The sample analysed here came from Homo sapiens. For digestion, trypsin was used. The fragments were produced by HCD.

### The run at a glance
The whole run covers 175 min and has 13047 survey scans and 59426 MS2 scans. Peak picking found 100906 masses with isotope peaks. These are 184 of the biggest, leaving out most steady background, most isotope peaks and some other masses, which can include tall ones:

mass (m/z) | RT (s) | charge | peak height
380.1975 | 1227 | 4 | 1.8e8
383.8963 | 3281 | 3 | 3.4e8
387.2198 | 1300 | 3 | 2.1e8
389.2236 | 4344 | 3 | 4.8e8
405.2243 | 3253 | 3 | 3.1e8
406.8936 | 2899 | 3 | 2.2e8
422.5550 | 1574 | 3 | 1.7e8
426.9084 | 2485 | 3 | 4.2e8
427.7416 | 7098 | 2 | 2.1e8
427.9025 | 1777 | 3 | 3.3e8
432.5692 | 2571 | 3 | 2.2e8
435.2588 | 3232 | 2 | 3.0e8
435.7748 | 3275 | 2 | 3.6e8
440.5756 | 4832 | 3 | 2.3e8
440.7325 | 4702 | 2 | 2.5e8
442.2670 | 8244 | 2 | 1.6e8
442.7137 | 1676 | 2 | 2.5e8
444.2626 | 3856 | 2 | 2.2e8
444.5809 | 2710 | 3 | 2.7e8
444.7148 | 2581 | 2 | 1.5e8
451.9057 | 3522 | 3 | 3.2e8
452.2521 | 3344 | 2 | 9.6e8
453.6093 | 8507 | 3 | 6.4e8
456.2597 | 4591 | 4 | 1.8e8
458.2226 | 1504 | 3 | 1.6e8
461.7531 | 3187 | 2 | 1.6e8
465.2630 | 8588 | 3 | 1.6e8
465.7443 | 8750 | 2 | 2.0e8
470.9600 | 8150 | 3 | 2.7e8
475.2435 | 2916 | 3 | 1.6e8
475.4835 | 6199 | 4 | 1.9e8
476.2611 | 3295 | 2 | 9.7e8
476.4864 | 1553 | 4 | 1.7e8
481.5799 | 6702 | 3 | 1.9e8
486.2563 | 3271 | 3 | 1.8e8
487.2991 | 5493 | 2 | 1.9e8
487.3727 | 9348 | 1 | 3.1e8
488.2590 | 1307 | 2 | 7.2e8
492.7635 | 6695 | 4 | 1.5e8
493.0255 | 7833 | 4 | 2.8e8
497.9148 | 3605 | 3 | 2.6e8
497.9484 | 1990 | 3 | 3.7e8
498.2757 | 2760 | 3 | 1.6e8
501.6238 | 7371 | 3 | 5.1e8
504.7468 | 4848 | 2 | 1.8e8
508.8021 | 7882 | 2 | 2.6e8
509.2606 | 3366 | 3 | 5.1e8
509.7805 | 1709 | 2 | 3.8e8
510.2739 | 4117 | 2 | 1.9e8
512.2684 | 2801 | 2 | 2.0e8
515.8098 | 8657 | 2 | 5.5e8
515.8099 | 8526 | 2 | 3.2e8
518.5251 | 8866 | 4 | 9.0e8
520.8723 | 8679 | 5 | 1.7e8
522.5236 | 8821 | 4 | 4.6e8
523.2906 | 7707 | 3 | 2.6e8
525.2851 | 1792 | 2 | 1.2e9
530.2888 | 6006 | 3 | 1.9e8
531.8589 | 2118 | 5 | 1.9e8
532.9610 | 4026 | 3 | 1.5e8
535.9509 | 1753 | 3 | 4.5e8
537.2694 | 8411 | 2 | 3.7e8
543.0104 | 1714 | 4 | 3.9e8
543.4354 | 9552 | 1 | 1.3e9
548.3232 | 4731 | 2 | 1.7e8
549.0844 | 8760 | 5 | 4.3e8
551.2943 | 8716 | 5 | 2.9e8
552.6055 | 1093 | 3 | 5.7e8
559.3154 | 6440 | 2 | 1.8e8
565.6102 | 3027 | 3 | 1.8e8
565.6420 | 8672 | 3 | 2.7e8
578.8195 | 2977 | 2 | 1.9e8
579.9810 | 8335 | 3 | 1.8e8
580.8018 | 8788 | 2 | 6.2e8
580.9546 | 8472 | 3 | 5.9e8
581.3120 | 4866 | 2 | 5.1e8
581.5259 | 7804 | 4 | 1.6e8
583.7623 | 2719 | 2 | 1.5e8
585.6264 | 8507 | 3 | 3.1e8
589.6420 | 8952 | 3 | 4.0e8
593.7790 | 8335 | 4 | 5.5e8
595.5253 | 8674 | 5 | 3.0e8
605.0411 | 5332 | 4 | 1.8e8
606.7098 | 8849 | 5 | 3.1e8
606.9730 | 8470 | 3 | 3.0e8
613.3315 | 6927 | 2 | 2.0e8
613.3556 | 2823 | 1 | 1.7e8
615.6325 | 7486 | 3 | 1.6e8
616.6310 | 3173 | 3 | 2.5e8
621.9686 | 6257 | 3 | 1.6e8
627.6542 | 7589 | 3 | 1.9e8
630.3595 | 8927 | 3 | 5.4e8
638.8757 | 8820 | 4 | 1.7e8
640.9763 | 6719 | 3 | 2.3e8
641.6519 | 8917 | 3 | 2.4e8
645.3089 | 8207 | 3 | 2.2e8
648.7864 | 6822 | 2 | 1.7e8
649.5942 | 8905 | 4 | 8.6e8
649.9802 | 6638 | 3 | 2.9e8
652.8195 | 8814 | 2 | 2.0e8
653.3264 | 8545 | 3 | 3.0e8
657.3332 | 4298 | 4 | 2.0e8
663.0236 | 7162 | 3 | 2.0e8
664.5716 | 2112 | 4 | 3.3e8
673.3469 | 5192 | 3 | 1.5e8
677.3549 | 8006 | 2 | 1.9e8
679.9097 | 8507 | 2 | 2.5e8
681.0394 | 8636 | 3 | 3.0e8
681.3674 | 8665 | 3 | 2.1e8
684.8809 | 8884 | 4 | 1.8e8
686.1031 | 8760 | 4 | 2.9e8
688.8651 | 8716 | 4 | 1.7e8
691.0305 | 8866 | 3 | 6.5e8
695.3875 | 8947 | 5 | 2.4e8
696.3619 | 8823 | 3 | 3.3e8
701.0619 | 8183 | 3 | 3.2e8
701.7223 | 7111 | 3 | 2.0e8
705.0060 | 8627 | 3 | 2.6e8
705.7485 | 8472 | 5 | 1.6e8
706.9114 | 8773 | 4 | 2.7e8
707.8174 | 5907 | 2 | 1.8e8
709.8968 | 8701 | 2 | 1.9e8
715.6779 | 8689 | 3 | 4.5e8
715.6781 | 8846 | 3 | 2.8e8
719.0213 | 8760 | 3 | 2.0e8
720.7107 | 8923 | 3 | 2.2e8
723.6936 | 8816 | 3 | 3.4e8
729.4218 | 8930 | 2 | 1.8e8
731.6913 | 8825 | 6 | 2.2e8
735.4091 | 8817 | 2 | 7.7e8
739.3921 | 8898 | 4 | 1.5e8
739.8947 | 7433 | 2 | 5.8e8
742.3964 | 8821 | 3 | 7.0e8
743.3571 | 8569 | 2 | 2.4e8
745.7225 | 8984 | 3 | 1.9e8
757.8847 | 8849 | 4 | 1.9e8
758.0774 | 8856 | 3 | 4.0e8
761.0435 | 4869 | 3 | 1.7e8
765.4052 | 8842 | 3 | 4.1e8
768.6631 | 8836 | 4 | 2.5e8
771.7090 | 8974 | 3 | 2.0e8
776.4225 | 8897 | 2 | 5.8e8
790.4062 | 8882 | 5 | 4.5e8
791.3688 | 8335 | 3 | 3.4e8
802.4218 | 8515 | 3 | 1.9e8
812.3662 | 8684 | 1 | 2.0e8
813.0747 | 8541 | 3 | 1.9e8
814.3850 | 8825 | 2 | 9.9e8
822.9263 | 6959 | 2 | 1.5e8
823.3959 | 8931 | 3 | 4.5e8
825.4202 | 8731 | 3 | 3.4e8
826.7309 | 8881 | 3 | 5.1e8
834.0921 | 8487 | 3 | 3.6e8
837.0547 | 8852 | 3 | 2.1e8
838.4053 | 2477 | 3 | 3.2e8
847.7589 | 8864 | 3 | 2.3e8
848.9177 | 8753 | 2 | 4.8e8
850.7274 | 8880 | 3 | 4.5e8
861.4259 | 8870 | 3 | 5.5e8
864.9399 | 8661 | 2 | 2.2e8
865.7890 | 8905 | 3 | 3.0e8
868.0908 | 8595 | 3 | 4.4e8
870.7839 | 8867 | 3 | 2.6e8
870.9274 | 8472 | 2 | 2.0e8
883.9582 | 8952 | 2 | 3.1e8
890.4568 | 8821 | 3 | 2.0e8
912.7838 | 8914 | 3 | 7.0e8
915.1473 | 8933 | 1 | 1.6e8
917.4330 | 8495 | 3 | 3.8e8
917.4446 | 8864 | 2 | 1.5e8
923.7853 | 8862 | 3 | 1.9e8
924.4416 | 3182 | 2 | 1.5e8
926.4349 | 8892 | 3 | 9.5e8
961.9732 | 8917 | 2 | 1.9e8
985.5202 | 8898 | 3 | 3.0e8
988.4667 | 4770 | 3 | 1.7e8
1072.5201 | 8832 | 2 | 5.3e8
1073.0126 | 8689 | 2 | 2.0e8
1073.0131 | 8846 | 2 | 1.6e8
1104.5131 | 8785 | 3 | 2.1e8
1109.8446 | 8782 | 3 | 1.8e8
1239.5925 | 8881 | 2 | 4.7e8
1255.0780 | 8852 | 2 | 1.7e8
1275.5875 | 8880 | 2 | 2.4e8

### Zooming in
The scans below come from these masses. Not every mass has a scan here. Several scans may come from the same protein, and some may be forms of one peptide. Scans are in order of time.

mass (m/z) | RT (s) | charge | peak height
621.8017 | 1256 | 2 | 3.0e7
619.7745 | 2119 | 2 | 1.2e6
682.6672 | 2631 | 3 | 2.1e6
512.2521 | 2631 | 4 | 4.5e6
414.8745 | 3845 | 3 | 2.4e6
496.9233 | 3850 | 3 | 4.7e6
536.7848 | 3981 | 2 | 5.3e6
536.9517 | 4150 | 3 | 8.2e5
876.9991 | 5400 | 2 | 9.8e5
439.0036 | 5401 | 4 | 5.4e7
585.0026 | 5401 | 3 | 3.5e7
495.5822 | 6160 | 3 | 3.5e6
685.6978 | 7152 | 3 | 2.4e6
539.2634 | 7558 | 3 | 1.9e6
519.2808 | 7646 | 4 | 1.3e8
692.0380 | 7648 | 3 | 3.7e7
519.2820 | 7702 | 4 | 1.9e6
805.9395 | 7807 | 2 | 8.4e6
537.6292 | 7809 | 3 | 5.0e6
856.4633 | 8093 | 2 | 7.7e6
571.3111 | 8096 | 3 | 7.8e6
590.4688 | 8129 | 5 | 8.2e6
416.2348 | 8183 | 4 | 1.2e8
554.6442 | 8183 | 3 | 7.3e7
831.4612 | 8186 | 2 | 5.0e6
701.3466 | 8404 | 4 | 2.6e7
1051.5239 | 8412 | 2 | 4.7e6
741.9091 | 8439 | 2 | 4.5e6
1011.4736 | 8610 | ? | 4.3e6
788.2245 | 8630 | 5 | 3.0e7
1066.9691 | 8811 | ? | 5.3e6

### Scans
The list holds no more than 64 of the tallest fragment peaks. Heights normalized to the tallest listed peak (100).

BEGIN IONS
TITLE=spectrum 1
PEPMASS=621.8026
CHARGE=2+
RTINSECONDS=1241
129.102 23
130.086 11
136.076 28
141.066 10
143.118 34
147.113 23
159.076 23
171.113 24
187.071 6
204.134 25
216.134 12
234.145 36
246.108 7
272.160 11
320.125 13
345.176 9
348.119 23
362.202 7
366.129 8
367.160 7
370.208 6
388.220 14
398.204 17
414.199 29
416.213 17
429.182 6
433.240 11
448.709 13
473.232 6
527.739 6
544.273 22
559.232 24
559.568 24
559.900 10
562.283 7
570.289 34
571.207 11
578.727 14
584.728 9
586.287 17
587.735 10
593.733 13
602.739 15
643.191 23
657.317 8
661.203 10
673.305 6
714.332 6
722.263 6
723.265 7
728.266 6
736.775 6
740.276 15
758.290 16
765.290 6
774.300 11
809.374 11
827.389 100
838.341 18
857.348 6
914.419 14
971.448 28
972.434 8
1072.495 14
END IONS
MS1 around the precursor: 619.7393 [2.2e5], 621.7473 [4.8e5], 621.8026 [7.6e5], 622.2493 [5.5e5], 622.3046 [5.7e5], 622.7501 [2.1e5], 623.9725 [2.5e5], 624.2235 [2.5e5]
Sequences that fit: none found

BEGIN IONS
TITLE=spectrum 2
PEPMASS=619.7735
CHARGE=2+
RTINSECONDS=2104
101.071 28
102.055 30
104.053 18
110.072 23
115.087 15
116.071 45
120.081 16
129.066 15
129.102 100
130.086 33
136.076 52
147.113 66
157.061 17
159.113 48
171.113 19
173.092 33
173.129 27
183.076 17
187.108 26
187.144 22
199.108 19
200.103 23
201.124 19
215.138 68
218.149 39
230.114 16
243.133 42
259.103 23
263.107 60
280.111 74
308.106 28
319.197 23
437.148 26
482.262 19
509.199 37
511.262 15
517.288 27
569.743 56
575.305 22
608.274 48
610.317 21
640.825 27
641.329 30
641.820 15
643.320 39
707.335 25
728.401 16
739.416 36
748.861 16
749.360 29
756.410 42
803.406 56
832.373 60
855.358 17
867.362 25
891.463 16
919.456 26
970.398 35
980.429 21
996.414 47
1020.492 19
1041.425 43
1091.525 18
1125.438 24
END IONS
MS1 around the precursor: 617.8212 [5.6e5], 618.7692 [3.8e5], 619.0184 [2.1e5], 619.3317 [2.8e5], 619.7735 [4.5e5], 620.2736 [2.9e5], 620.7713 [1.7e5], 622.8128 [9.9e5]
Sequences that fit:
1. IEEC(cam)VVC(cam)SDK (confidence 99%)
Protein: E3 ubiquitin-protein ligase MIB1 (MIB1, Q86YT6)
Explained peaks:
  147.113 y1+
  509.199 y4+
  608.274 y5+
  707.335 y6+
  867.362 y7+
  996.414 y8+
  1125.438 y9+
  243.133 b2+
  129.102 y1-H2O+
  130.086 y1-NH3+
  215.138 a2+
  102.055 immonium E

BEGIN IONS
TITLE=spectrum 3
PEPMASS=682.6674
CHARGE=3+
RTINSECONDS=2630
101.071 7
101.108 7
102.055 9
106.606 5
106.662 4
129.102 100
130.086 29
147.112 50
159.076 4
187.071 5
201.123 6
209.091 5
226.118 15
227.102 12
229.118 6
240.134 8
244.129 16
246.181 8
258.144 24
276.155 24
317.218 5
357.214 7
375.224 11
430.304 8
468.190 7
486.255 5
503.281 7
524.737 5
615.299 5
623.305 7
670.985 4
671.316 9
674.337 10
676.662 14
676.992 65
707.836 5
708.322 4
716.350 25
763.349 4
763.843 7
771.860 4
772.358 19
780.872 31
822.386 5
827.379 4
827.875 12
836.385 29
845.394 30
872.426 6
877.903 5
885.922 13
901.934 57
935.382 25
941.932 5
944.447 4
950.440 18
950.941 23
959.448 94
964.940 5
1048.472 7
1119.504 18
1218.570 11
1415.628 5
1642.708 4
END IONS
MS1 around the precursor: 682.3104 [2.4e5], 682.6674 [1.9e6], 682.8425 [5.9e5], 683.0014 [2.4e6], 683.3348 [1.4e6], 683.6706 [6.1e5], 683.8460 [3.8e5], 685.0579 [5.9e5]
Sequences that fit:
1. KDLEEWNQRQSEQVEK (confidence 99%)
Protein: Clathrin light chain B (CLTB, P09497)
Explained peaks:
  147.112 y1+
  276.155 y2+
  375.224 y3+
  503.281 y4+
  623.305 y10++
  716.350 y11++
  780.872 y12++
  845.394 y13++
  901.934 y14++
  959.448 y15++
  244.129 b2+
  357.214 b3+
  486.255 b4+
  615.299 b5+
  707.836 b11++
  772.358 b12++
  836.385 b13++
  885.922 b14++
  950.440 b15++
  129.102 y1-H2O+
  130.086 y1-NH3+
  258.144 y2-H2O+
  771.860 y12-H2O++
  950.941 y15-NH3++
  226.118 b2-H2O+
  227.102 b2-NH3+
  763.349 b12-H2O++
  763.843 b12-NH3++
  827.379 b13-H2O++
  827.875 b13-NH3++
  941.932 b15-NH3++
  101.108 a1+
  676.662 precursor-H2O+++
  676.992 precursor-NH3+++
  201.123 internal DL-CO
  229.118 internal DL
  101.071 immonium Q
  102.055 immonium E
Probable co-eluting peptide: NRQEYEDIAVK (2+), giving y2+ 246.181, y3+ 317.218, y4+ 430.304, b7+ 935.382, b8+ 1048.472, b9+ 1119.504, b10+ 1218.570

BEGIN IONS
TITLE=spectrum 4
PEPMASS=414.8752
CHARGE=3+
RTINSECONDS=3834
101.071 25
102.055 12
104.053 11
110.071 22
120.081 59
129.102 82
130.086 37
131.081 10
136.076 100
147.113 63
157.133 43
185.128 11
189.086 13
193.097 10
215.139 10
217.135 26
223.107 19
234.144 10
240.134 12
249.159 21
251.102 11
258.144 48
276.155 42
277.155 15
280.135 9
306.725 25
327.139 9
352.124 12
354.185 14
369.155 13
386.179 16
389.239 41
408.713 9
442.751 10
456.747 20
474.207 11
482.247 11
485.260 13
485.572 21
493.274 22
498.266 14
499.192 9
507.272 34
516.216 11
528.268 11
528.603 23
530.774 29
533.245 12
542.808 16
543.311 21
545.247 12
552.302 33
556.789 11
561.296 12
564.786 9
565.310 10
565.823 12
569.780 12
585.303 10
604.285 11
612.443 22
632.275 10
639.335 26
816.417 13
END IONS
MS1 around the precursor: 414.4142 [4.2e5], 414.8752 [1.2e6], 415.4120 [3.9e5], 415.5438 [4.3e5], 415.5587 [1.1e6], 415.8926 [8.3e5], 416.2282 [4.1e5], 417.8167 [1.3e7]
Sequences that fit:
1. NDRFASYIEK (confidence 99%)
Protein: Glial fibrillary acidic protein (GFAP, P14136)
Explained peaks:
  147.113 y1+
  276.155 y2+
  389.239 y3+
  552.302 y4+
  639.335 y5+
  507.272 y8++
  564.786 y9++
  386.179 b3+
  533.245 b4+
  604.285 b5+
  129.102 y1-H2O+
  130.086 y1-NH3+
  258.144 y2-H2O+
  498.266 y8-H2O++
  369.155 b3-NH3+
  516.216 b4-NH3+
  223.107 internal SY-CO
  249.159 internal YI-CO
  251.102 internal SY
  277.155 internal YI
  102.055 immonium E
  120.081 immonium F
  136.076 immonium Y

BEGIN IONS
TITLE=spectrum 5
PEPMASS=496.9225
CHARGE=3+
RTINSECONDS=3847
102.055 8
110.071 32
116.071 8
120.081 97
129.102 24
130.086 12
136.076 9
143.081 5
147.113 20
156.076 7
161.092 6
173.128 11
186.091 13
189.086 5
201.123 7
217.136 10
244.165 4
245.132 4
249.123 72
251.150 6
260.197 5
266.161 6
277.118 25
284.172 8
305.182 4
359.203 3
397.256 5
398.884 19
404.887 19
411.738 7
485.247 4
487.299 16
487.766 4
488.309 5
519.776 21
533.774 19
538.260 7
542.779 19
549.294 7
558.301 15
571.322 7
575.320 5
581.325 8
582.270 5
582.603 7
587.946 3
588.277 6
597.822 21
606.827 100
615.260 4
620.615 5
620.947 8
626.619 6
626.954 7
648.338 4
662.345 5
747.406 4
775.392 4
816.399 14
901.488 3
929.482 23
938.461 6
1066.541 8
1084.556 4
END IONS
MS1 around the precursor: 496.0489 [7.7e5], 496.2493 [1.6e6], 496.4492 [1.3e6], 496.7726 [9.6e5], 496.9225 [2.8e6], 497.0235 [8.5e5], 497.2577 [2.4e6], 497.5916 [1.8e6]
Sequences that fit:
1. FEPGTQRFELHK (confidence 99%)
Protein: MOB kinase activator 3A (MOB3A, Q96BX8) (or a close relative)
Explained peaks:
  147.113 y1+
  284.172 y2+
  397.256 y3+
  558.301 y9++
  606.827 y10++
  404.887 y10+++
  277.118 b2+
  816.399 b7+
  129.102 y1-H2O+
  130.086 y1-NH3+
  266.161 y2-H2O+
  549.294 y9-H2O++
  597.822 y10-H2O++
  662.345 y11-H2O++
  249.123 a2+
  251.150 internal LH
  102.055 immonium E
  110.071 immonium H
  120.081 immonium F

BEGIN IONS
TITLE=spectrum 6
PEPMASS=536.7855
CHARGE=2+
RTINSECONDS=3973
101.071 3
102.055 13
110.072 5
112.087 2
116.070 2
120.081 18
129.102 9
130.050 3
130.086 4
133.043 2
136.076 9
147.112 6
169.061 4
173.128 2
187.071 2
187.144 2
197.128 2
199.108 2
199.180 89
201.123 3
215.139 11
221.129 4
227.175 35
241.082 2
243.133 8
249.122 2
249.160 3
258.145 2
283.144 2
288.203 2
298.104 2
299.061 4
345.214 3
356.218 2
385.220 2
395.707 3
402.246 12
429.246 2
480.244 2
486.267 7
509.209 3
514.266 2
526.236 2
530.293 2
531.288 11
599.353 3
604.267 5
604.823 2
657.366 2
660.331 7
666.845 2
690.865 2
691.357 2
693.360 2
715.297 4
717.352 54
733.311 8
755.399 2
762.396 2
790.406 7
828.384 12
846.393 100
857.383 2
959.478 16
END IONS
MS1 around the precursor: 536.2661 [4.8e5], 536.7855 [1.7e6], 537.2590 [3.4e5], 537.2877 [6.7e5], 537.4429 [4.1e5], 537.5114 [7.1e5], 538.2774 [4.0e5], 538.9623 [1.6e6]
Sequences that fit:
1. LLEGEENRI (confidence 99%)
Protein: Glial fibrillary acidic protein (GFAP, P14136)
Explained peaks:
  288.203 y2+
  402.246 y3+
  531.288 y4+
  660.331 y5+
  717.352 y6+
  846.393 y7+
  959.478 y8+
  480.244 y8++
  227.175 b2+
  356.218 b3+
  385.220 y3-NH3+
  514.266 y4-NH3+
  828.384 y7-H2O+
  199.180 a2+
  169.061 internal EG-H2O
  187.071 internal EG
  215.139 internal LE-CO
  243.133 internal LE
  102.055 immonium E
  112.087 immonium R-NH3

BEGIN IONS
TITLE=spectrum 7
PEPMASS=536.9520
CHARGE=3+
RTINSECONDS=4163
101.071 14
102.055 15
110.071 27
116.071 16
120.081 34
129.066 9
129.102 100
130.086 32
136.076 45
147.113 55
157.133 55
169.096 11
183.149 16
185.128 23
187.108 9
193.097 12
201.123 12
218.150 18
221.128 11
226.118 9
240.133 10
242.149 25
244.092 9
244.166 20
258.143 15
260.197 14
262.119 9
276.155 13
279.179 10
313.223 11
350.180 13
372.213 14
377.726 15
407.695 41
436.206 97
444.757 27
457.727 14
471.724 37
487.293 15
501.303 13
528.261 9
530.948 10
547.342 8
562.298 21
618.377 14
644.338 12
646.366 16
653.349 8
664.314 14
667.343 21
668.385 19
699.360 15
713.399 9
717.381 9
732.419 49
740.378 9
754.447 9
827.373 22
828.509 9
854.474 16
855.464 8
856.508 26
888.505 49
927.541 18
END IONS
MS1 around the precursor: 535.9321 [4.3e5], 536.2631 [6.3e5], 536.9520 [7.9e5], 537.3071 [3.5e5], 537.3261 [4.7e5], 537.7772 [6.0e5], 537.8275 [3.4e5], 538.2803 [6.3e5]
Sequences that fit:
1. VGRVQQIYSDSDLK at M+1 (confidence 80%)
2. something else (confidence 20%)
Protein: E3 ubiquitin-protein ligase MIB1 (MIB1, Q86YT6), if the peptide is right
Explained peaks:
  147.113 y1+
  260.197 y2+
  664.314 y6+
  827.373 y7+
  668.385 b6+
  130.086 y1-NH3+
  129.102 a2+
  101.071 immonium Q
  136.076 immonium Y

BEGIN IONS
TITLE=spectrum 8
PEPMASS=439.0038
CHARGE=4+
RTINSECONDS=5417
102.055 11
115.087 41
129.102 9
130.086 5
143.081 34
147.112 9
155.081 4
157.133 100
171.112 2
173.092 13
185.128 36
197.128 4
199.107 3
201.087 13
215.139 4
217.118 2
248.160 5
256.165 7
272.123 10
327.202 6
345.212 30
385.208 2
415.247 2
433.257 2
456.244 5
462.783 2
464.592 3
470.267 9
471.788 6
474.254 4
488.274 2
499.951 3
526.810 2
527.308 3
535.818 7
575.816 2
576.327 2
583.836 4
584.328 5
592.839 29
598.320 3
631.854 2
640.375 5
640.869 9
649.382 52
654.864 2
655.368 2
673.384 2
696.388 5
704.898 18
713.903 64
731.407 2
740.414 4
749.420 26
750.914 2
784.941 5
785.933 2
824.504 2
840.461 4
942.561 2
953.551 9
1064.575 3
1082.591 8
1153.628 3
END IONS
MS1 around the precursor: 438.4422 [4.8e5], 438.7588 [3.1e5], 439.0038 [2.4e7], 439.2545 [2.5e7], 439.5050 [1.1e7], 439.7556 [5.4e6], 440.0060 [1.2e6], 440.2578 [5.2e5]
Sequences that fit:
1. ALAAELNQLRAKEPTK (confidence 99%)
Protein: Glial fibrillary acidic protein (GFAP, P14136)
Explained peaks:
  147.112 y1+
  248.160 y2+
  345.212 y3+
  474.254 y4+
  673.384 y6+
  415.247 y7++
  471.788 y8++
  535.818 y9++
  592.839 y10++
  649.382 y11++
  433.257 y11+++
  713.903 y12++
  749.420 y13++
  499.951 y13+++
  784.941 y14++
  185.128 b2+
  256.165 b3+
  327.202 b4+
  456.244 b5+
  576.327 b11++
  640.375 b12++
  704.898 b13++
  470.267 b13+++
  129.102 y1-H2O+
  130.086 y1-NH3+
  462.783 y8-H2O++
  526.810 y9-H2O++
  527.308 y9-NH3++
  583.836 y10-H2O++
  584.328 y10-NH3++
  640.869 y11-NH3++
  740.414 y13-H2O++
  696.388 b13-NH3++
  157.133 a2+
  115.087 internal AA-CO
  143.081 internal AA
  171.112 internal PT-CO
  173.092 internal AE-CO
  199.107 internal PT
  201.087 internal AE
  272.123 internal AAE
  385.208 internal LAAE
  102.055 immonium E

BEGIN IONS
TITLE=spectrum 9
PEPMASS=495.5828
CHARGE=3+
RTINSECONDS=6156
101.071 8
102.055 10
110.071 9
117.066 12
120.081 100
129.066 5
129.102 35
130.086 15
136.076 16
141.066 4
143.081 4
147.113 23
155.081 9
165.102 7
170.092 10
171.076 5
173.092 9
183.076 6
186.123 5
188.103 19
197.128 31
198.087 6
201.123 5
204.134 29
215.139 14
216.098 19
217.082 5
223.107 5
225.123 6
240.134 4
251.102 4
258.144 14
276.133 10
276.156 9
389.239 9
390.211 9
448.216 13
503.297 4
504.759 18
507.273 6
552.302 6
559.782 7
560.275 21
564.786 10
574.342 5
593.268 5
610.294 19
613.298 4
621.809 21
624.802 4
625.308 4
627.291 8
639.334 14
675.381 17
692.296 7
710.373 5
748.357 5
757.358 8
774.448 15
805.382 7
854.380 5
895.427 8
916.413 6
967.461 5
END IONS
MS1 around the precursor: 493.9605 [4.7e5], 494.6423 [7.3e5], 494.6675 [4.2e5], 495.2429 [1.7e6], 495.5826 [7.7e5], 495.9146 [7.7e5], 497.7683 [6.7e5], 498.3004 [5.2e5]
Against scan 4, the neutral mass is about 242.12 Da heavier. Shared peaks include that scan's y1+, y2+, y3+, y4+, y5+, y8++ and y9++.
Sequences that fit:
1. ELNDRFASYIEK (confidence 99%)
Protein: Glial fibrillary acidic protein (GFAP, P14136)
Explained peaks:
  147.113 y1+
  276.156 y2+
  389.239 y3+
  552.302 y4+
  639.334 y5+
  710.373 y6+
  507.273 y8++
  564.786 y9++
  621.809 y10++
  129.102 y1-H2O+
  130.086 y1-NH3+
  258.144 y2-H2O+
  613.298 y10-NH3++
  225.123 b2-H2O+
  610.294 b5-H2O+
  757.358 b6-H2O+
  916.413 b8-NH3+
  102.055 a1+
  215.139 a2+
  223.107 internal SY-CO
  251.102 internal SY
  120.081 immonium F
  136.076 immonium Y

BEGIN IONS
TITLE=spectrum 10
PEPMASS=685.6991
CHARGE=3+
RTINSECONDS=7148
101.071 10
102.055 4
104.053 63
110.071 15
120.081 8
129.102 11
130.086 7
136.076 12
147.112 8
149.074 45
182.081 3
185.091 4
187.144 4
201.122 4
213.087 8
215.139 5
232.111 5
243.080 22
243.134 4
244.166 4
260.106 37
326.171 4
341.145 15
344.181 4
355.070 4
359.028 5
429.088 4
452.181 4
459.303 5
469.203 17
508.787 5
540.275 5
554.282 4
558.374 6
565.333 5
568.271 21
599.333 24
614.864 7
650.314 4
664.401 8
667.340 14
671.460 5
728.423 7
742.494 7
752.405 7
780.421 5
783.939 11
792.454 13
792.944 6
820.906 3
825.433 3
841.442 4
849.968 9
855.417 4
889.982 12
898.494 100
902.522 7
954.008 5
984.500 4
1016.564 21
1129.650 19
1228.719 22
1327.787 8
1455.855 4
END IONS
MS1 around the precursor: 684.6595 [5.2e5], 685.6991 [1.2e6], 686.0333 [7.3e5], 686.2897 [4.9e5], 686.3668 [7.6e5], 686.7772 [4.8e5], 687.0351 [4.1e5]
Sequences that fit:
1. MQPDQQVVINC(cam)AIVRGVK (confidence 99%)
Protein: Vasodilator-stimulated phosphoprotein (VASP, P50552)
Explained peaks:
  147.112 y1+
  459.303 y4+
  558.374 y5+
  671.460 y6+
  742.494 y7+
  902.522 y8+
  1016.564 y9+
  508.787 y9++
  1129.650 y10+
  565.333 y10++
  1228.719 y11+
  614.864 y11++
  1327.787 y12+
  664.401 y12++
  1455.855 y13+
  728.423 y13++
  792.454 y14++
  849.968 y15++
  898.494 y16++
  599.333 y16+++
  260.106 b2+
  129.102 y1-H2O+
  130.086 y1-NH3+
  783.939 y14-NH3++
  889.982 y16-NH3++
  954.008 y17-NH3++
  243.080 b2-NH3+
  232.111 a2+
  185.091 internal PD-CO
  213.087 internal PD
  341.145 internal QPD
  469.203 internal QPDQ
  568.271 internal PDQQV
  667.340 internal PDQQVV
  101.071 immonium Q
  104.053 immonium M

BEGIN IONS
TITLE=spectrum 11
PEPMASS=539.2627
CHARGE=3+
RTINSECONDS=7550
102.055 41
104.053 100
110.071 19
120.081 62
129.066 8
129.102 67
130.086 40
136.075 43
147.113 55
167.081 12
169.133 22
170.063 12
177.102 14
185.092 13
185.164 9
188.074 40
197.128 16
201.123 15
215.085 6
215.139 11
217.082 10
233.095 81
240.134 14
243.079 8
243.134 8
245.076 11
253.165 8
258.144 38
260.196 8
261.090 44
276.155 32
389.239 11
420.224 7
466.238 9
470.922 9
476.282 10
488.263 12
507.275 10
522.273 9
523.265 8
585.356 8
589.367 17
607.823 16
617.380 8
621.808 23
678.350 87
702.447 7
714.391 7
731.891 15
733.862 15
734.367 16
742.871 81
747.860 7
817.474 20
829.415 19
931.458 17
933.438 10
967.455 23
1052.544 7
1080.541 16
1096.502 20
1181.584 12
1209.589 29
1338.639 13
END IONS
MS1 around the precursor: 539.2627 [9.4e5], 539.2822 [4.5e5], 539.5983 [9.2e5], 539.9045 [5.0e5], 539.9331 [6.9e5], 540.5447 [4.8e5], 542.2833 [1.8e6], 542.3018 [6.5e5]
Against scan 9, the neutral mass is about 131.04 Da heavier. Recurring here: scan 9's y1+, y2+, y3+, y8++ and y10++.
Sequences that fit:
1. MELNDRFASYIEK (confidence 99%)
Protein: Glial fibrillary acidic protein (GFAP, P14136)
Explained peaks:
  147.113 y1+
  276.155 y2+
  389.239 y3+
  507.275 y8++
  621.808 y10++
  678.350 y11++
  742.871 y12++
  261.090 b2+
  129.102 y1-H2O+
  130.086 y1-NH3+
  258.144 y2-H2O+
  733.862 y12-H2O++
  243.079 b2-H2O+
  233.095 a2+
  215.139 internal EL-CO
  243.134 internal EL
  102.055 immonium E
  104.053 immonium M
  120.081 immonium F
  136.075 immonium Y
  734.367 y12-H2O++ iso1

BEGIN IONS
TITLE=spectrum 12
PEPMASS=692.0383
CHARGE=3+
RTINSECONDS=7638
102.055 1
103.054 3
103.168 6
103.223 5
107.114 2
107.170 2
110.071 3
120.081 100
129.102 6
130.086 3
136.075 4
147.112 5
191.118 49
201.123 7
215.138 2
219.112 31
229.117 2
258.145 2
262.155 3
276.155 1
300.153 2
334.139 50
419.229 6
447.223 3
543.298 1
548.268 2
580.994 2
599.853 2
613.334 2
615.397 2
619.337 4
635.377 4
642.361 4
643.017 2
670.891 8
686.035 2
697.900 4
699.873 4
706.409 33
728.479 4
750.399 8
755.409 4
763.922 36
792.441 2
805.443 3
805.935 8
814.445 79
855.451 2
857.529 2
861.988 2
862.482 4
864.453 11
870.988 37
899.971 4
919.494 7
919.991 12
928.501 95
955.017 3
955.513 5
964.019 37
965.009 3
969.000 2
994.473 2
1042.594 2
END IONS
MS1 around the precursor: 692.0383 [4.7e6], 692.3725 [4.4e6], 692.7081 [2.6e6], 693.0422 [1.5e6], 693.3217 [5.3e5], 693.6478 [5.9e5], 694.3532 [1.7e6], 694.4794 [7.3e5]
Sequences that fit:
1. FADLTDAAARNAELLRQAK (confidence 99%)
Protein: Glial fibrillary acidic protein (GFAP, P14136)
Explained peaks:
  147.112 y1+
  615.397 y5+
  728.479 y6+
  1042.594 y9+
  599.853 y10++
  635.377 y11++
  670.891 y12++
  706.409 y13++
  763.922 y14++
  814.445 y15++
  870.988 y16++
  580.994 y16+++
  928.501 y17++
  619.337 y17+++
  964.019 y18++
  643.017 y18+++
  219.112 b2+
  334.139 b3+
  447.223 b4+
  548.268 b5+
  129.102 y1-H2O+
  130.086 y1-NH3+
  201.123 y2-NH3+
  697.900 y13-NH3++
  755.409 y14-NH3++
  805.443 y15-H2O++
  805.935 y15-NH3++
  861.988 y16-H2O++
  862.482 y16-NH3++
  919.494 y17-H2O++
  955.017 y18-H2O++
  191.118 a2+
  419.229 a4+
  686.035 precursor-H2O+++
  215.138 internal LT
  229.117 internal DL
  300.153 internal ADL
  102.055 immonium E
  120.081 immonium F
  919.991 y17-H2O++ iso1
  955.513 y18-H2O++ iso1

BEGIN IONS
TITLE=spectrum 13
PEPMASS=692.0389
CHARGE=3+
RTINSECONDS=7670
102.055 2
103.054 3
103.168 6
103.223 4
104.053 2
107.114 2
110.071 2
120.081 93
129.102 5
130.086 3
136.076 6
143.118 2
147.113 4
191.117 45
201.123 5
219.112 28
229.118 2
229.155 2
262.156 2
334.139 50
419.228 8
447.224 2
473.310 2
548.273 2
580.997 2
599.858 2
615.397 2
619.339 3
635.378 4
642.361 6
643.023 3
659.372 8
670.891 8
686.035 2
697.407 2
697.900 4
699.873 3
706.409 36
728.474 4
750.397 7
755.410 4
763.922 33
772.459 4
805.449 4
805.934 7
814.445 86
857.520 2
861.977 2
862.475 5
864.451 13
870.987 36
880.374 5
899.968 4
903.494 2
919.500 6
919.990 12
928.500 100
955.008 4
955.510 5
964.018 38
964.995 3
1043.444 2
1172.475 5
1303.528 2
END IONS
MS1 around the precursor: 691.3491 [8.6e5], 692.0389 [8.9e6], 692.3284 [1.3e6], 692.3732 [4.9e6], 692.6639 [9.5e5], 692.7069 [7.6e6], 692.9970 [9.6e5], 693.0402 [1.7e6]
Same precursor as scan 12. Recurring here: scan 12's y13++, y14++, y15++, y16++, y16+++, y17++, y17+++ and y18++.
Sequences that fit:
1. FADLTDAAARNAELLRQAK (confidence 99%)
Protein: Glial fibrillary acidic protein (GFAP, P14136)
Explained peaks:
  147.113 y1+
  615.397 y5+
  728.474 y6+
  857.520 y7+
  599.858 y10++
  635.378 y11++
  670.891 y12++
  706.409 y13++
  763.922 y14++
  814.445 y15++
  870.987 y16++
  580.997 y16+++
  928.500 y17++
  619.339 y17+++
  964.018 y18++
  219.112 b2+
  334.139 b3+
  447.224 b4+
  548.273 b5+
  129.102 y1-H2O+
  130.086 y1-NH3+
  201.123 y2-NH3+
  697.407 y13-H2O++
  697.900 y13-NH3++
  755.410 y14-NH3++
  805.934 y15-NH3++
  861.977 y16-H2O++
  862.475 y16-NH3++
  919.500 y17-H2O++
  955.008 y18-H2O++
  191.117 a2+
  419.228 a4+
  686.035 precursor-H2O+++
  229.118 internal DL
  102.055 immonium E
  120.081 immonium F
  955.510 y18-H2O++ iso1

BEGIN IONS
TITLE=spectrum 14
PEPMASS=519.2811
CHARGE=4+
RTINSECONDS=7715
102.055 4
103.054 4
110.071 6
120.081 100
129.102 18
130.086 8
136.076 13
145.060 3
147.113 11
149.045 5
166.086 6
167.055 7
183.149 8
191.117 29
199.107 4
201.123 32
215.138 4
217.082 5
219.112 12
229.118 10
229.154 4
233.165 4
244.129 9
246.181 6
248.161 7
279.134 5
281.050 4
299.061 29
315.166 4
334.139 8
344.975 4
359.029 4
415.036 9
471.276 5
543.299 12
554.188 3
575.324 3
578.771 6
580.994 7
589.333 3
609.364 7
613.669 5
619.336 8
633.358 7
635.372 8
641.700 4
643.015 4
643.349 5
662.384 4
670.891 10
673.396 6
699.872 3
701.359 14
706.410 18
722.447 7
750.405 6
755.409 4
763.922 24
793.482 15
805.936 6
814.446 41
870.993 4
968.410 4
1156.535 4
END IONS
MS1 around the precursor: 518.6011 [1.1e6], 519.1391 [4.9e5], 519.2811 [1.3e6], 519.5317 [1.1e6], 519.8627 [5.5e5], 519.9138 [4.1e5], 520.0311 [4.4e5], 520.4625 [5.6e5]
The same neutral mass as scan 13, at another charge. The peaks in common include scan 13's y11++, y12++, y13++, y14++, y15++, y16++, y16+++ and y17+++.
Sequences that fit:
1. FADLTDAAARNAELLRQAK (confidence 99%)
Protein: Glial fibrillary acidic protein (GFAP, P14136)
Explained peaks:
  147.113 y1+
  635.372 y11++
  670.891 y12++
  706.410 y13++
  471.276 y13+++
  763.922 y14++
  814.446 y15++
  543.299 y15+++
  870.993 y16++
  580.994 y16+++
  619.336 y17+++
  643.015 y18+++
  219.112 b2+
  334.139 b3+
  129.102 y1-H2O+
  130.086 y1-NH3+
  201.123 y2-NH3+
  755.409 y14-NH3++
  805.936 y15-NH3++
  191.117 a2+
  215.138 internal LT
  217.082 internal TD
  229.118 internal DL
  102.055 immonium E
  120.081 immonium F
  643.349 y18+++ iso1

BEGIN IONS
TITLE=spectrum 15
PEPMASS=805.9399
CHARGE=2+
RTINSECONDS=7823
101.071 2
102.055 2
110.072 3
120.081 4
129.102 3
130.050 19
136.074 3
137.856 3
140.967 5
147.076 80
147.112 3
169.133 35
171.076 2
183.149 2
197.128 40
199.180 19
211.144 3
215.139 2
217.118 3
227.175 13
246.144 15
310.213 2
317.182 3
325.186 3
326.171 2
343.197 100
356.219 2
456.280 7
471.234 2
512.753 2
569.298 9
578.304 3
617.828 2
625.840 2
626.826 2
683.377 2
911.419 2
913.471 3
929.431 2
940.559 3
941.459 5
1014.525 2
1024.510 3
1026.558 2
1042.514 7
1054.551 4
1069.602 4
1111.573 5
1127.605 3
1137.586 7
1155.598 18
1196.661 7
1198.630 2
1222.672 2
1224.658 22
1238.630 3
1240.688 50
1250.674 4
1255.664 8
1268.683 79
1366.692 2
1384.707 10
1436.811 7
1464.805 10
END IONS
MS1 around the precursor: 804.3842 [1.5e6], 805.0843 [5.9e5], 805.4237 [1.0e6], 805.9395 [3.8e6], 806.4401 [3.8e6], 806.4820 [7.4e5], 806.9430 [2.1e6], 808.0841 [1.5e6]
Against scan 6, the neutral mass is about 538.31 Da heavier. The peaks in common include scan 6's b2+ and b3+. Moved by the same mass: scan 6's y3+ to 940.559 (y8+ here), y4+ to 1069.602 (y9+ here), y5+ to 1198.630 (y10+ here), y6+ to 1255.664 (y11+ here), y7+ to 1384.707 (y12+ here).
Sequences that fit:
1. LLEGEENRITIPVQ (confidence 99%)
Protein: Glial fibrillary acidic protein (GFAP, P14136)
Explained peaks:
  147.076 y1+
  246.144 y2+
  343.197 y3+
  456.280 y4+
  940.559 y8+
  1069.602 y9+
  1198.630 y10+
  1255.664 y11+
  1384.707 y12+
  227.175 b2+
  356.219 b3+
  941.459 b8+
  471.234 b8++
  1054.551 b9+
  1155.598 b10+
  578.304 b10++
  1268.683 b11+
  683.377 b12++
  1464.805 b13+
  130.050 y1-NH3+
  325.186 y3-H2O+
  326.171 y3-NH3+
  1238.630 y11-NH3+
  1366.692 y12-H2O+
  1137.586 b10-H2O+
  569.298 b10-H2O++
  1250.674 b11-H2O+
  625.840 b11-H2O++
  199.180 a2+
  913.471 a8+
  1026.558 a9+
  1127.605 a10+
  1240.688 a11+
  1436.811 a13+
  169.133 internal PV-CO
  183.149 internal IP-CO
  197.128 internal PV
  211.144 internal IP
  215.139 internal IT
  310.213 internal IPV
  101.071 immonium Q
  102.055 immonium E

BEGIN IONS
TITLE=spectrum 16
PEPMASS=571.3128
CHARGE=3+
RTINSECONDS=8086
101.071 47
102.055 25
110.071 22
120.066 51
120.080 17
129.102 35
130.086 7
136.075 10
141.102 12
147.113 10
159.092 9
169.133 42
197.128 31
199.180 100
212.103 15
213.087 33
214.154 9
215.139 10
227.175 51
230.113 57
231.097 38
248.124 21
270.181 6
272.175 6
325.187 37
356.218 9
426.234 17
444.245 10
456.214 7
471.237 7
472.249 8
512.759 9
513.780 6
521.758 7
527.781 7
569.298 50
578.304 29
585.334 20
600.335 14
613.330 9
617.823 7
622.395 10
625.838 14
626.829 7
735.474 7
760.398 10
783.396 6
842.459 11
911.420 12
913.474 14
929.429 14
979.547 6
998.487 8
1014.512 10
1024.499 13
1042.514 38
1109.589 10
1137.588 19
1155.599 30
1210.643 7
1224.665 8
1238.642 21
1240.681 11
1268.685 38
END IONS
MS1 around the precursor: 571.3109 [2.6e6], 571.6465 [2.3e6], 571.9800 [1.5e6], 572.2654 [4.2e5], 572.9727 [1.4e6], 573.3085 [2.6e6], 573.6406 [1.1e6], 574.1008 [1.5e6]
Compared with scan 15, this peptide measures about 101.05 Da heavier. The peaks in common include that scan's b2+, b3+, b8++, b10+, b10++ and b11+. Moved by the same mass: scan 15's y1+ to 248.124 (y2+ here), y3+ to 444.245 (y4+ here).
Sequences that fit:
1. LLEGEENRITIPVQT (confidence 99%)
Protein: Glial fibrillary acidic protein (GFAP, P14136)
Explained peaks:
  120.066 y1+
  248.124 y2+
  444.245 y4+
  227.175 b2+
  356.218 b3+
  471.237 b8++
  527.781 b9++
  1155.599 b10+
  578.304 b10++
  1268.685 b11+
  102.055 y1-H2O+
  230.113 y2-H2O+
  231.097 y2-NH3+
  426.234 y4-H2O+
  1137.588 b10-H2O+
  569.298 b10-H2O++
  625.838 b11-H2O++
  199.180 a2+
  1240.681 a11+
  169.133 internal PV-CO
  197.128 internal PV
  215.139 internal IT
  325.187 internal PVQ
  101.071 immonium Q

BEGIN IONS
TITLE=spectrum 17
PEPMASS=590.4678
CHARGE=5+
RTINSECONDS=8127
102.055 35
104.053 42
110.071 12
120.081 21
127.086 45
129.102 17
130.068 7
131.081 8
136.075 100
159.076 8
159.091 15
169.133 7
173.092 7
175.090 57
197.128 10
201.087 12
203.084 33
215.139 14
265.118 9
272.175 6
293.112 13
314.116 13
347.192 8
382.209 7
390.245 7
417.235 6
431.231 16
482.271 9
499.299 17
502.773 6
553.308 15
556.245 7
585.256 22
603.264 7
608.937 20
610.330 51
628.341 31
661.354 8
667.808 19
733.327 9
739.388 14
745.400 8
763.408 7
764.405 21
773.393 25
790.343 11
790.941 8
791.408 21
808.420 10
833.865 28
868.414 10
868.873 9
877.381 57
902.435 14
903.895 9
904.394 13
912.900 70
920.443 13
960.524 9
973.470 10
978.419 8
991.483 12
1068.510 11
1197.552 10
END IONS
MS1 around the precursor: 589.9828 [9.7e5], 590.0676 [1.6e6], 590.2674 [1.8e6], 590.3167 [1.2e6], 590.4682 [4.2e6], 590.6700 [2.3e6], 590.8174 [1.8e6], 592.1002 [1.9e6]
Sequences that fit:
1. EIRTQYEAMASSNMHEAEEWYRSK at M+2 (confidence 99%)
Protein: Glial fibrillary acidic protein (GFAP, P14136)
Explained peaks:
  390.245 y3+
  553.308 y4+
  739.388 y5+
  1068.510 y8+
  1197.552 y9+
  667.808 y10++
  733.327 y11++
  790.343 y12++
  833.865 y13++
  556.245 y13+++
  877.381 y14++
  585.256 y14+++
  912.900 y15++
  608.937 y15+++
  978.419 y16++
  628.341 b5+
  791.408 b6+
  920.443 b7+
  991.483 b8+
  129.102 y1-H2O+
  868.873 y14-NH3++
  903.895 y15-H2O++
  904.394 y15-NH3++
  382.209 b3-NH3+
  482.271 b4-H2O+
  610.330 b5-H2O+
  773.393 b6-H2O+
  902.435 b7-H2O+
  973.470 b8-H2O+
  102.055 a1+
  215.139 a2+
  763.408 a6+
  131.081 internal AS-CO
  159.076 internal AS
  173.092 internal EA-CO
  175.090 internal AM-CO
  201.087 internal EA
  203.084 internal AM
  265.118 internal YE-CO
  293.112 internal YE
  499.299 internal IRTQ
  104.053 immonium M
  110.071 immonium H
  136.075 immonium Y
  159.091 immonium W
  764.405 a6+ iso1

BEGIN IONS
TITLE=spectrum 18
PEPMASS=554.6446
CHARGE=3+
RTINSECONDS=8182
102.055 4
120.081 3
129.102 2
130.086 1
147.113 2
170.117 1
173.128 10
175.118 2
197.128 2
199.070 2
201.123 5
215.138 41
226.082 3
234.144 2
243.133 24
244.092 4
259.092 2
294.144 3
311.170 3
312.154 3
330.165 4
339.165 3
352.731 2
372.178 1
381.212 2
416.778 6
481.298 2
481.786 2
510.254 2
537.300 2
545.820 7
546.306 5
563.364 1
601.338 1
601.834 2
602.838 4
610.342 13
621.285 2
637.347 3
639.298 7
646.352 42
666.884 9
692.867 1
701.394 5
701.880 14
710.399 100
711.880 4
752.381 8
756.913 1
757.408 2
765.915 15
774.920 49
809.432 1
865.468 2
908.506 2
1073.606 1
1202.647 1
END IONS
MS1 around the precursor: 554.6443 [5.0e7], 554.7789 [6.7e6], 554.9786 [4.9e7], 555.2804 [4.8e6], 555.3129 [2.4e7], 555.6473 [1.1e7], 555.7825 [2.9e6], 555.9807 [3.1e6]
Sequences that fit:
1. IESLEEEIRFLRK (confidence 99%)
Protein: Glial fibrillary acidic protein (GFAP, P14136)
Explained peaks:
  147.113 y1+
  563.364 y4+
  416.778 y6++
  481.298 y7++
  545.820 y8++
  610.342 y9++
  666.884 y10++
  710.399 y11++
  774.920 y12++
  243.133 b2+
  330.165 b3+
  129.102 y1-H2O+
  130.086 y1-NH3+
  1073.606 y8-NH3+
  1202.647 y9-NH3+
  601.338 y9-H2O++
  601.834 y9-NH3++
  701.394 y11-H2O++
  701.880 y11-NH3++
  765.915 y12-H2O++
  312.154 b3-H2O+
  215.138 a2+
  173.128 internal SL-CO
  201.123 internal SL
  259.092 internal EE
  372.178 internal LEE
  546.306 internal EIRF
  102.055 immonium E
  120.081 immonium F
Probable co-eluting peptide: ENILEEFSK (2+), giving y2+ 234.144, b2+ 244.092, y3+ 381.212, y4+ 510.254, y5+ 639.298, y6+ 752.381, y7+ 865.468

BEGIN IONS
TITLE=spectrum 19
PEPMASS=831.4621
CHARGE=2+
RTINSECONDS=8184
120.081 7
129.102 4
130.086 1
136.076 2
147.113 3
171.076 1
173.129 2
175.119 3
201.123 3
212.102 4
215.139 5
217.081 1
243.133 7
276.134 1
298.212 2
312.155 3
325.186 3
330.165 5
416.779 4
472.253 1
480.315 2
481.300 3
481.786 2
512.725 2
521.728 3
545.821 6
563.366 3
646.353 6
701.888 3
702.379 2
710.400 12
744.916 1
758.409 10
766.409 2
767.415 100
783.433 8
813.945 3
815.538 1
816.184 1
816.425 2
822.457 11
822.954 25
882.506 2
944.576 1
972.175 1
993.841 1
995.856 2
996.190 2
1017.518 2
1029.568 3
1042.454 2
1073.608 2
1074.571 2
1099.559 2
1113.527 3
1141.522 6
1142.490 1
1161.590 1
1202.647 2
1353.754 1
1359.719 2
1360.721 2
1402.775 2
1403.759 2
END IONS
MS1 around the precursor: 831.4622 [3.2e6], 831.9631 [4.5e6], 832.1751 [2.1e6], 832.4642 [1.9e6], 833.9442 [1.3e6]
The same neutral mass as scan 18, at another charge and at about the same time. The peaks in common include scan 18's b2+, b3+, y1+, y4+, y6++, y7++, y8++ and y11++.
Sequences that fit:
1. IESLEEEIRFLRK (confidence 99%)
Protein: Glial fibrillary acidic protein (GFAP, P14136)
Explained peaks:
  147.113 y1+
  563.366 y4+
  416.779 y6++
  481.300 y7++
  545.821 y8++
  710.400 y11++
  243.133 b2+
  330.165 b3+
  1099.559 b9+
  1359.719 b11+
  758.409 b12++
  129.102 y1-H2O+
  130.086 y1-NH3+
  1073.608 y8-NH3+
  1202.647 y9-NH3+
  1402.775 y11-NH3+
  701.888 y11-NH3++
  766.409 y12-NH3++
  312.155 b3-H2O+
  215.139 a2+
  822.457 precursor-H2O++
  822.954 precursor-NH3++
  120.081 immonium F
  1360.721 b11+ iso1

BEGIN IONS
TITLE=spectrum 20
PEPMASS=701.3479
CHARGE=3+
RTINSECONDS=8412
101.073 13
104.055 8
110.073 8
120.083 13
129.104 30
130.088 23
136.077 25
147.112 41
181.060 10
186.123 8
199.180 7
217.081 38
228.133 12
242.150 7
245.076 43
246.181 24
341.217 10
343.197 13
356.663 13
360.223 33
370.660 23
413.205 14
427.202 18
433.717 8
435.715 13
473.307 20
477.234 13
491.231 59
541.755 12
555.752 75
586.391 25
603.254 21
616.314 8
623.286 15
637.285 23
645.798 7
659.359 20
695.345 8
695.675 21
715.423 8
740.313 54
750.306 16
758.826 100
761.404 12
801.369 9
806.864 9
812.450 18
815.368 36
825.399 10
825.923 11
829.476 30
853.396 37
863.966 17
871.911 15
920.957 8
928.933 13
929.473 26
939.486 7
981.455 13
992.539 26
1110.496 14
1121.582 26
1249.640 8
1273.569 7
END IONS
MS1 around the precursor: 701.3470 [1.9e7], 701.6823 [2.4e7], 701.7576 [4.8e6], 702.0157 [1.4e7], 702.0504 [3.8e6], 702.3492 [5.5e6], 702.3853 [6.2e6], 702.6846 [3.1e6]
Sequences that fit:
1. DEMARHLQEYQDLLNVK (confidence 99%)
Protein: Glial fibrillary acidic protein (GFAP, P14136)
Explained peaks:
  147.112 y1+
  246.181 y2+
  360.223 y3+
  473.307 y4+
  586.391 y5+
  829.476 y7+
  992.539 y8+
  1121.582 y9+
  1249.640 y10+
  863.966 y14++
  245.076 b2+
  603.254 b5+
  740.313 b6+
  370.660 b6++
  853.396 b7+
  427.202 b7++
  981.455 b8+
  491.231 b8++
  1110.496 b9+
  555.752 b9++
  1273.569 b10+
  637.285 b10++
  758.826 b12++
  815.368 b13++
  871.911 b14++
  928.933 b15++
  130.088 y1-NH3+
  343.197 y3-NH3+
  812.450 y7-NH3+
  616.314 y10-H2O++
  750.306 b12-NH3++
  217.081 a2+
  825.399 a7+
  695.345 precursor-H2O+++
  695.675 precursor-NH3+++
  228.133 internal LN
  242.150 internal LQ
  341.217 internal LLN
  104.055 immonium M
  110.073 immonium H
  136.077 immonium Y

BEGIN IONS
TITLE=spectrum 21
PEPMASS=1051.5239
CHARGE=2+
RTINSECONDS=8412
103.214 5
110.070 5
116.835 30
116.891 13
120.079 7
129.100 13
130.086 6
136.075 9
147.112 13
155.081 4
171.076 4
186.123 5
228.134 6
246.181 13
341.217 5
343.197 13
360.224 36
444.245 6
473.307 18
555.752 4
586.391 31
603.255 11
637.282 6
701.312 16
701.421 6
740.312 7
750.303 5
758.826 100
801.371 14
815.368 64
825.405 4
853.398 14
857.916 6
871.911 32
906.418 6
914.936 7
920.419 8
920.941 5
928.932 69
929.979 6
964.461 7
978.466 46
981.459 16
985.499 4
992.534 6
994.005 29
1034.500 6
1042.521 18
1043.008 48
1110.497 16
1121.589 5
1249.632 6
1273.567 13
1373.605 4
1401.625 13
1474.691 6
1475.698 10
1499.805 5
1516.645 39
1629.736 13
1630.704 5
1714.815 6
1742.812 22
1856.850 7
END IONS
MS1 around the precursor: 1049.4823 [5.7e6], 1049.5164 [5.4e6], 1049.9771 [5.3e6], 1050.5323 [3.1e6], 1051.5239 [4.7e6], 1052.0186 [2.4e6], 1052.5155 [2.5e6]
The same neutral mass as scan 20, in a different charge state and at about the same time. Shared peaks include scan 20's y1+, y2+, y3+, y4+, y5+, y8+, y9+ and y10+.
Sequences that fit:
1. DEMARHLQEYQDLLNVK (confidence 99%)
Protein: Glial fibrillary acidic protein (GFAP, P14136)
Explained peaks:
  147.112 y1+
  246.181 y2+
  360.224 y3+
  473.307 y4+
  586.391 y5+
  701.421 y6+
  992.534 y8+
  1121.589 y9+
  1249.632 y10+
  994.005 y16++
  603.255 b5+
  740.312 b6+
  853.398 b7+
  981.459 b8+
  1110.497 b9+
  555.752 b9++
  1273.567 b10+
  637.282 b10++
  1401.625 b11+
  701.312 b11++
  1516.645 b12+
  758.826 b12++
  1629.736 b13+
  815.368 b13++
  1742.812 b14+
  871.911 b14++
  1856.850 b15+
  928.932 b15++
  978.466 b16++
  129.100 y1-H2O+
  130.086 y1-NH3+
  343.197 y3-NH3+
  985.499 y16-NH3++
  920.419 b15-NH3++
  825.405 a7+
  1714.815 a14+
  1042.521 precursor-H2O++
  1043.008 precursor-NH3++
  228.134 internal LN
  341.217 internal LLN
  110.070 immonium H
  136.075 immonium Y

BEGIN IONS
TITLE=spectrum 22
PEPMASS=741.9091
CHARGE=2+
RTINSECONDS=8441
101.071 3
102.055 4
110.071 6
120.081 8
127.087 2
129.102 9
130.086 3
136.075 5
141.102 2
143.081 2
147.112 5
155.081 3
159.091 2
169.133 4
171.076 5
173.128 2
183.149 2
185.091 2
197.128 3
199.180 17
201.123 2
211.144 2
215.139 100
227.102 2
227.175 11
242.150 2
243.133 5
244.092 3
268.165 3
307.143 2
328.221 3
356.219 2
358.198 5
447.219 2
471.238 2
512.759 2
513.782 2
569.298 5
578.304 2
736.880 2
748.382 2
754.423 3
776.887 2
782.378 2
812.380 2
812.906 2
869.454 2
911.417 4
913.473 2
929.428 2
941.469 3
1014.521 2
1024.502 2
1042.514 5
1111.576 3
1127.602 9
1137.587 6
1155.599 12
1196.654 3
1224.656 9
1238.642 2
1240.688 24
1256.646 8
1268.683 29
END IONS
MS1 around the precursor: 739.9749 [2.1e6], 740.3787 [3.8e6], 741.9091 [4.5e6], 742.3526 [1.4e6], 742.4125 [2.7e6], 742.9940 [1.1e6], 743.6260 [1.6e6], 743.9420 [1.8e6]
Against scan 15, this peptide measures about 128.06 Da lighter. Recurring here: that scan's b2+, b3+, b8+, b8++, b10+, b10++ and b11+. Moved by the same mass: scan 15's y3+ to 215.139 (y2+ here), y4+ to 328.221 (y3+ here), y11+ to 1127.602 (y10+ here), y12+ to 1256.646 (y11+ here).
Sequences that fit:
1. LLEGEENRITIPV (confidence 70%)
2. something else (confidence 30%)
Protein: Glial fibrillary acidic protein (GFAP, P14136), if the peptide is right
Explained peaks:
  215.139 y2+
  328.221 y3+
  1127.602 y10+
  1256.646 y11+
  227.175 b2+
  356.219 b3+
  941.469 b8+
  471.238 b8++
  1155.599 b10+
  578.304 b10++
  1268.683 b11+
  197.128 y2-H2O+
  1238.642 y11-H2O+
  1137.587 b10-H2O+
  569.298 b10-H2O++
  199.180 a2+
  913.473 a8+
  1240.688 a11+
  183.149 internal IP-CO
  211.144 internal IP
  243.133 internal LE
  244.092 internal EN
  102.055 immonium E

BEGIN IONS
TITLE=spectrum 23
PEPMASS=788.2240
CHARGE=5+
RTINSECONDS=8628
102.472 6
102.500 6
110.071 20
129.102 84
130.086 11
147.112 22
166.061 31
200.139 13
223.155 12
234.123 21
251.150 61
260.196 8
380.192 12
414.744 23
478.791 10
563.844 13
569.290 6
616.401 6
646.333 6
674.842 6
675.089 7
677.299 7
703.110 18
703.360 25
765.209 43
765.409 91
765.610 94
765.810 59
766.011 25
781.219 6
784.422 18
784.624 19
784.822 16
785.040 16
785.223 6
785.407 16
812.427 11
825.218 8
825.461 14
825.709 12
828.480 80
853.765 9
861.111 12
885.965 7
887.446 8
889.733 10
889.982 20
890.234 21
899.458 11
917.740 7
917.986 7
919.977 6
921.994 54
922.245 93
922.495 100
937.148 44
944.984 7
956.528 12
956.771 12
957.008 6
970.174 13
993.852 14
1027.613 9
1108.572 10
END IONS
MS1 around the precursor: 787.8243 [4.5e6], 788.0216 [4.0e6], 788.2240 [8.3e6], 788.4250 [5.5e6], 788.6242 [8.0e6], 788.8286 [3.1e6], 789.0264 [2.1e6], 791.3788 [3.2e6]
Sequences that fit:
1. IHEEEVRELQEQLARQQVHVELDVAKPDLTAALK at M+2 (confidence 85%)
2. something else (confidence 15%)
Protein: Glial fibrillary acidic protein (GFAP, P14136)
Explained peaks:
  147.112 y1+
  260.196 y2+
  616.401 y6+
  828.480 y8+
  414.744 y8++
  478.791 y9++
  1027.613 y10+
  563.844 y11++
  765.209 y33^5
  251.150 b2+
  380.192 b3+
  1108.572 b18++
  861.111 b21+++
  937.148 b23+++
  970.174 b24+++
  993.852 b25+++
  129.102 y1-H2O+
  130.086 y1-NH3+
  223.155 a2+
  784.422 precursor-NH3^5
  569.290 internal PDLTAA
  110.071 immonium H
  765.409 y33^5 iso1
  765.610 y33^5 iso2
  765.810 y33^5 iso3
  784.624 precursor-NH3^5 iso1
  784.822 precursor-NH3^5 iso2

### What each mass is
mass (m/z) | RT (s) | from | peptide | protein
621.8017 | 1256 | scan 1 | unassigned | -
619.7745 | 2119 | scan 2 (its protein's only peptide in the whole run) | IEEC(cam)VVC(cam)SDK | MIB1 (rests on one peptide)
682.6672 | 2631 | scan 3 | KDLEEWNQRQSEQVEK | CLTB
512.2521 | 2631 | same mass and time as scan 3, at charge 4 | KDLEEWNQRQSEQVEK | CLTB
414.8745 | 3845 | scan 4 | NDRFASYIEK | GFAP
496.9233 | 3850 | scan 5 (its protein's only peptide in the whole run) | FEPGTQRFELHK | MOB3A (or a close relative) (rests on one peptide)
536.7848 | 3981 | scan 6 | LLEGEENRI | GFAP
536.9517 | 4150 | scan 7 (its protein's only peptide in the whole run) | VGRVQQIYSDSDLK at M+1 (uncertain) | MIB1, if the peptide is right (rests on one peptide)
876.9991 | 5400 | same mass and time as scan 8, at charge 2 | ALAAELNQLRAKEPTK | GFAP
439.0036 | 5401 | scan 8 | ALAAELNQLRAKEPTK | GFAP
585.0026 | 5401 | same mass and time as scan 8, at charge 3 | ALAAELNQLRAKEPTK | GFAP
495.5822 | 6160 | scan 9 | ELNDRFASYIEK | GFAP
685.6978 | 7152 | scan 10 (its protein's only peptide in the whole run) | MQPDQQVVINC(cam)AIVRGVK | VASP (rests on one peptide)
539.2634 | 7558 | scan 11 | MELNDRFASYIEK | GFAP
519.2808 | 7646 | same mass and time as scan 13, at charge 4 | FADLTDAAARNAELLRQAK | GFAP
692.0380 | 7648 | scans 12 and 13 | FADLTDAAARNAELLRQAK | GFAP
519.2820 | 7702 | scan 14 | FADLTDAAARNAELLRQAK | GFAP
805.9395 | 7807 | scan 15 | LLEGEENRITIPVQ | GFAP
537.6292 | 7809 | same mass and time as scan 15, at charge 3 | LLEGEENRITIPVQ | GFAP
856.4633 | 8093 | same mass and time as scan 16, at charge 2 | LLEGEENRITIPVQT | GFAP
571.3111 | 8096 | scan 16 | LLEGEENRITIPVQT | GFAP
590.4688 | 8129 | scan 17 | EIRTQYEAMASSNMHEAEEWYRSK at M+2 | GFAP
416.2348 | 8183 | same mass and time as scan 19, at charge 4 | IESLEEEIRFLRK | GFAP
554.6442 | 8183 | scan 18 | IESLEEEIRFLRK | GFAP
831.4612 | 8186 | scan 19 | IESLEEEIRFLRK | GFAP
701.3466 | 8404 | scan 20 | DEMARHLQEYQDLLNVK | GFAP
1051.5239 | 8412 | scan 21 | DEMARHLQEYQDLLNVK | GFAP
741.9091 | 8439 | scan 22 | LLEGEENRITIPV (uncertain) | GFAP, if the peptide is right
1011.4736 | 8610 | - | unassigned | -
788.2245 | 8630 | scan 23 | IHEEEVRELQEQLARQQVHVELDVAKPDLTAALK at M+2 | GFAP
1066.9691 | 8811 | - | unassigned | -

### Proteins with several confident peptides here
- Scans 4, 6, 8, 9, 11, 12, 13, 14, 15, 16, 17, 18, 19, 20, 21 and 23: 12 peptides of Glial fibrillary acidic protein (GFAP, P14136). These scans cover residues 74-86, 96-111, 190-279, 340-356 and 369-383 of its 432 residues. Scan 22 may belong here too.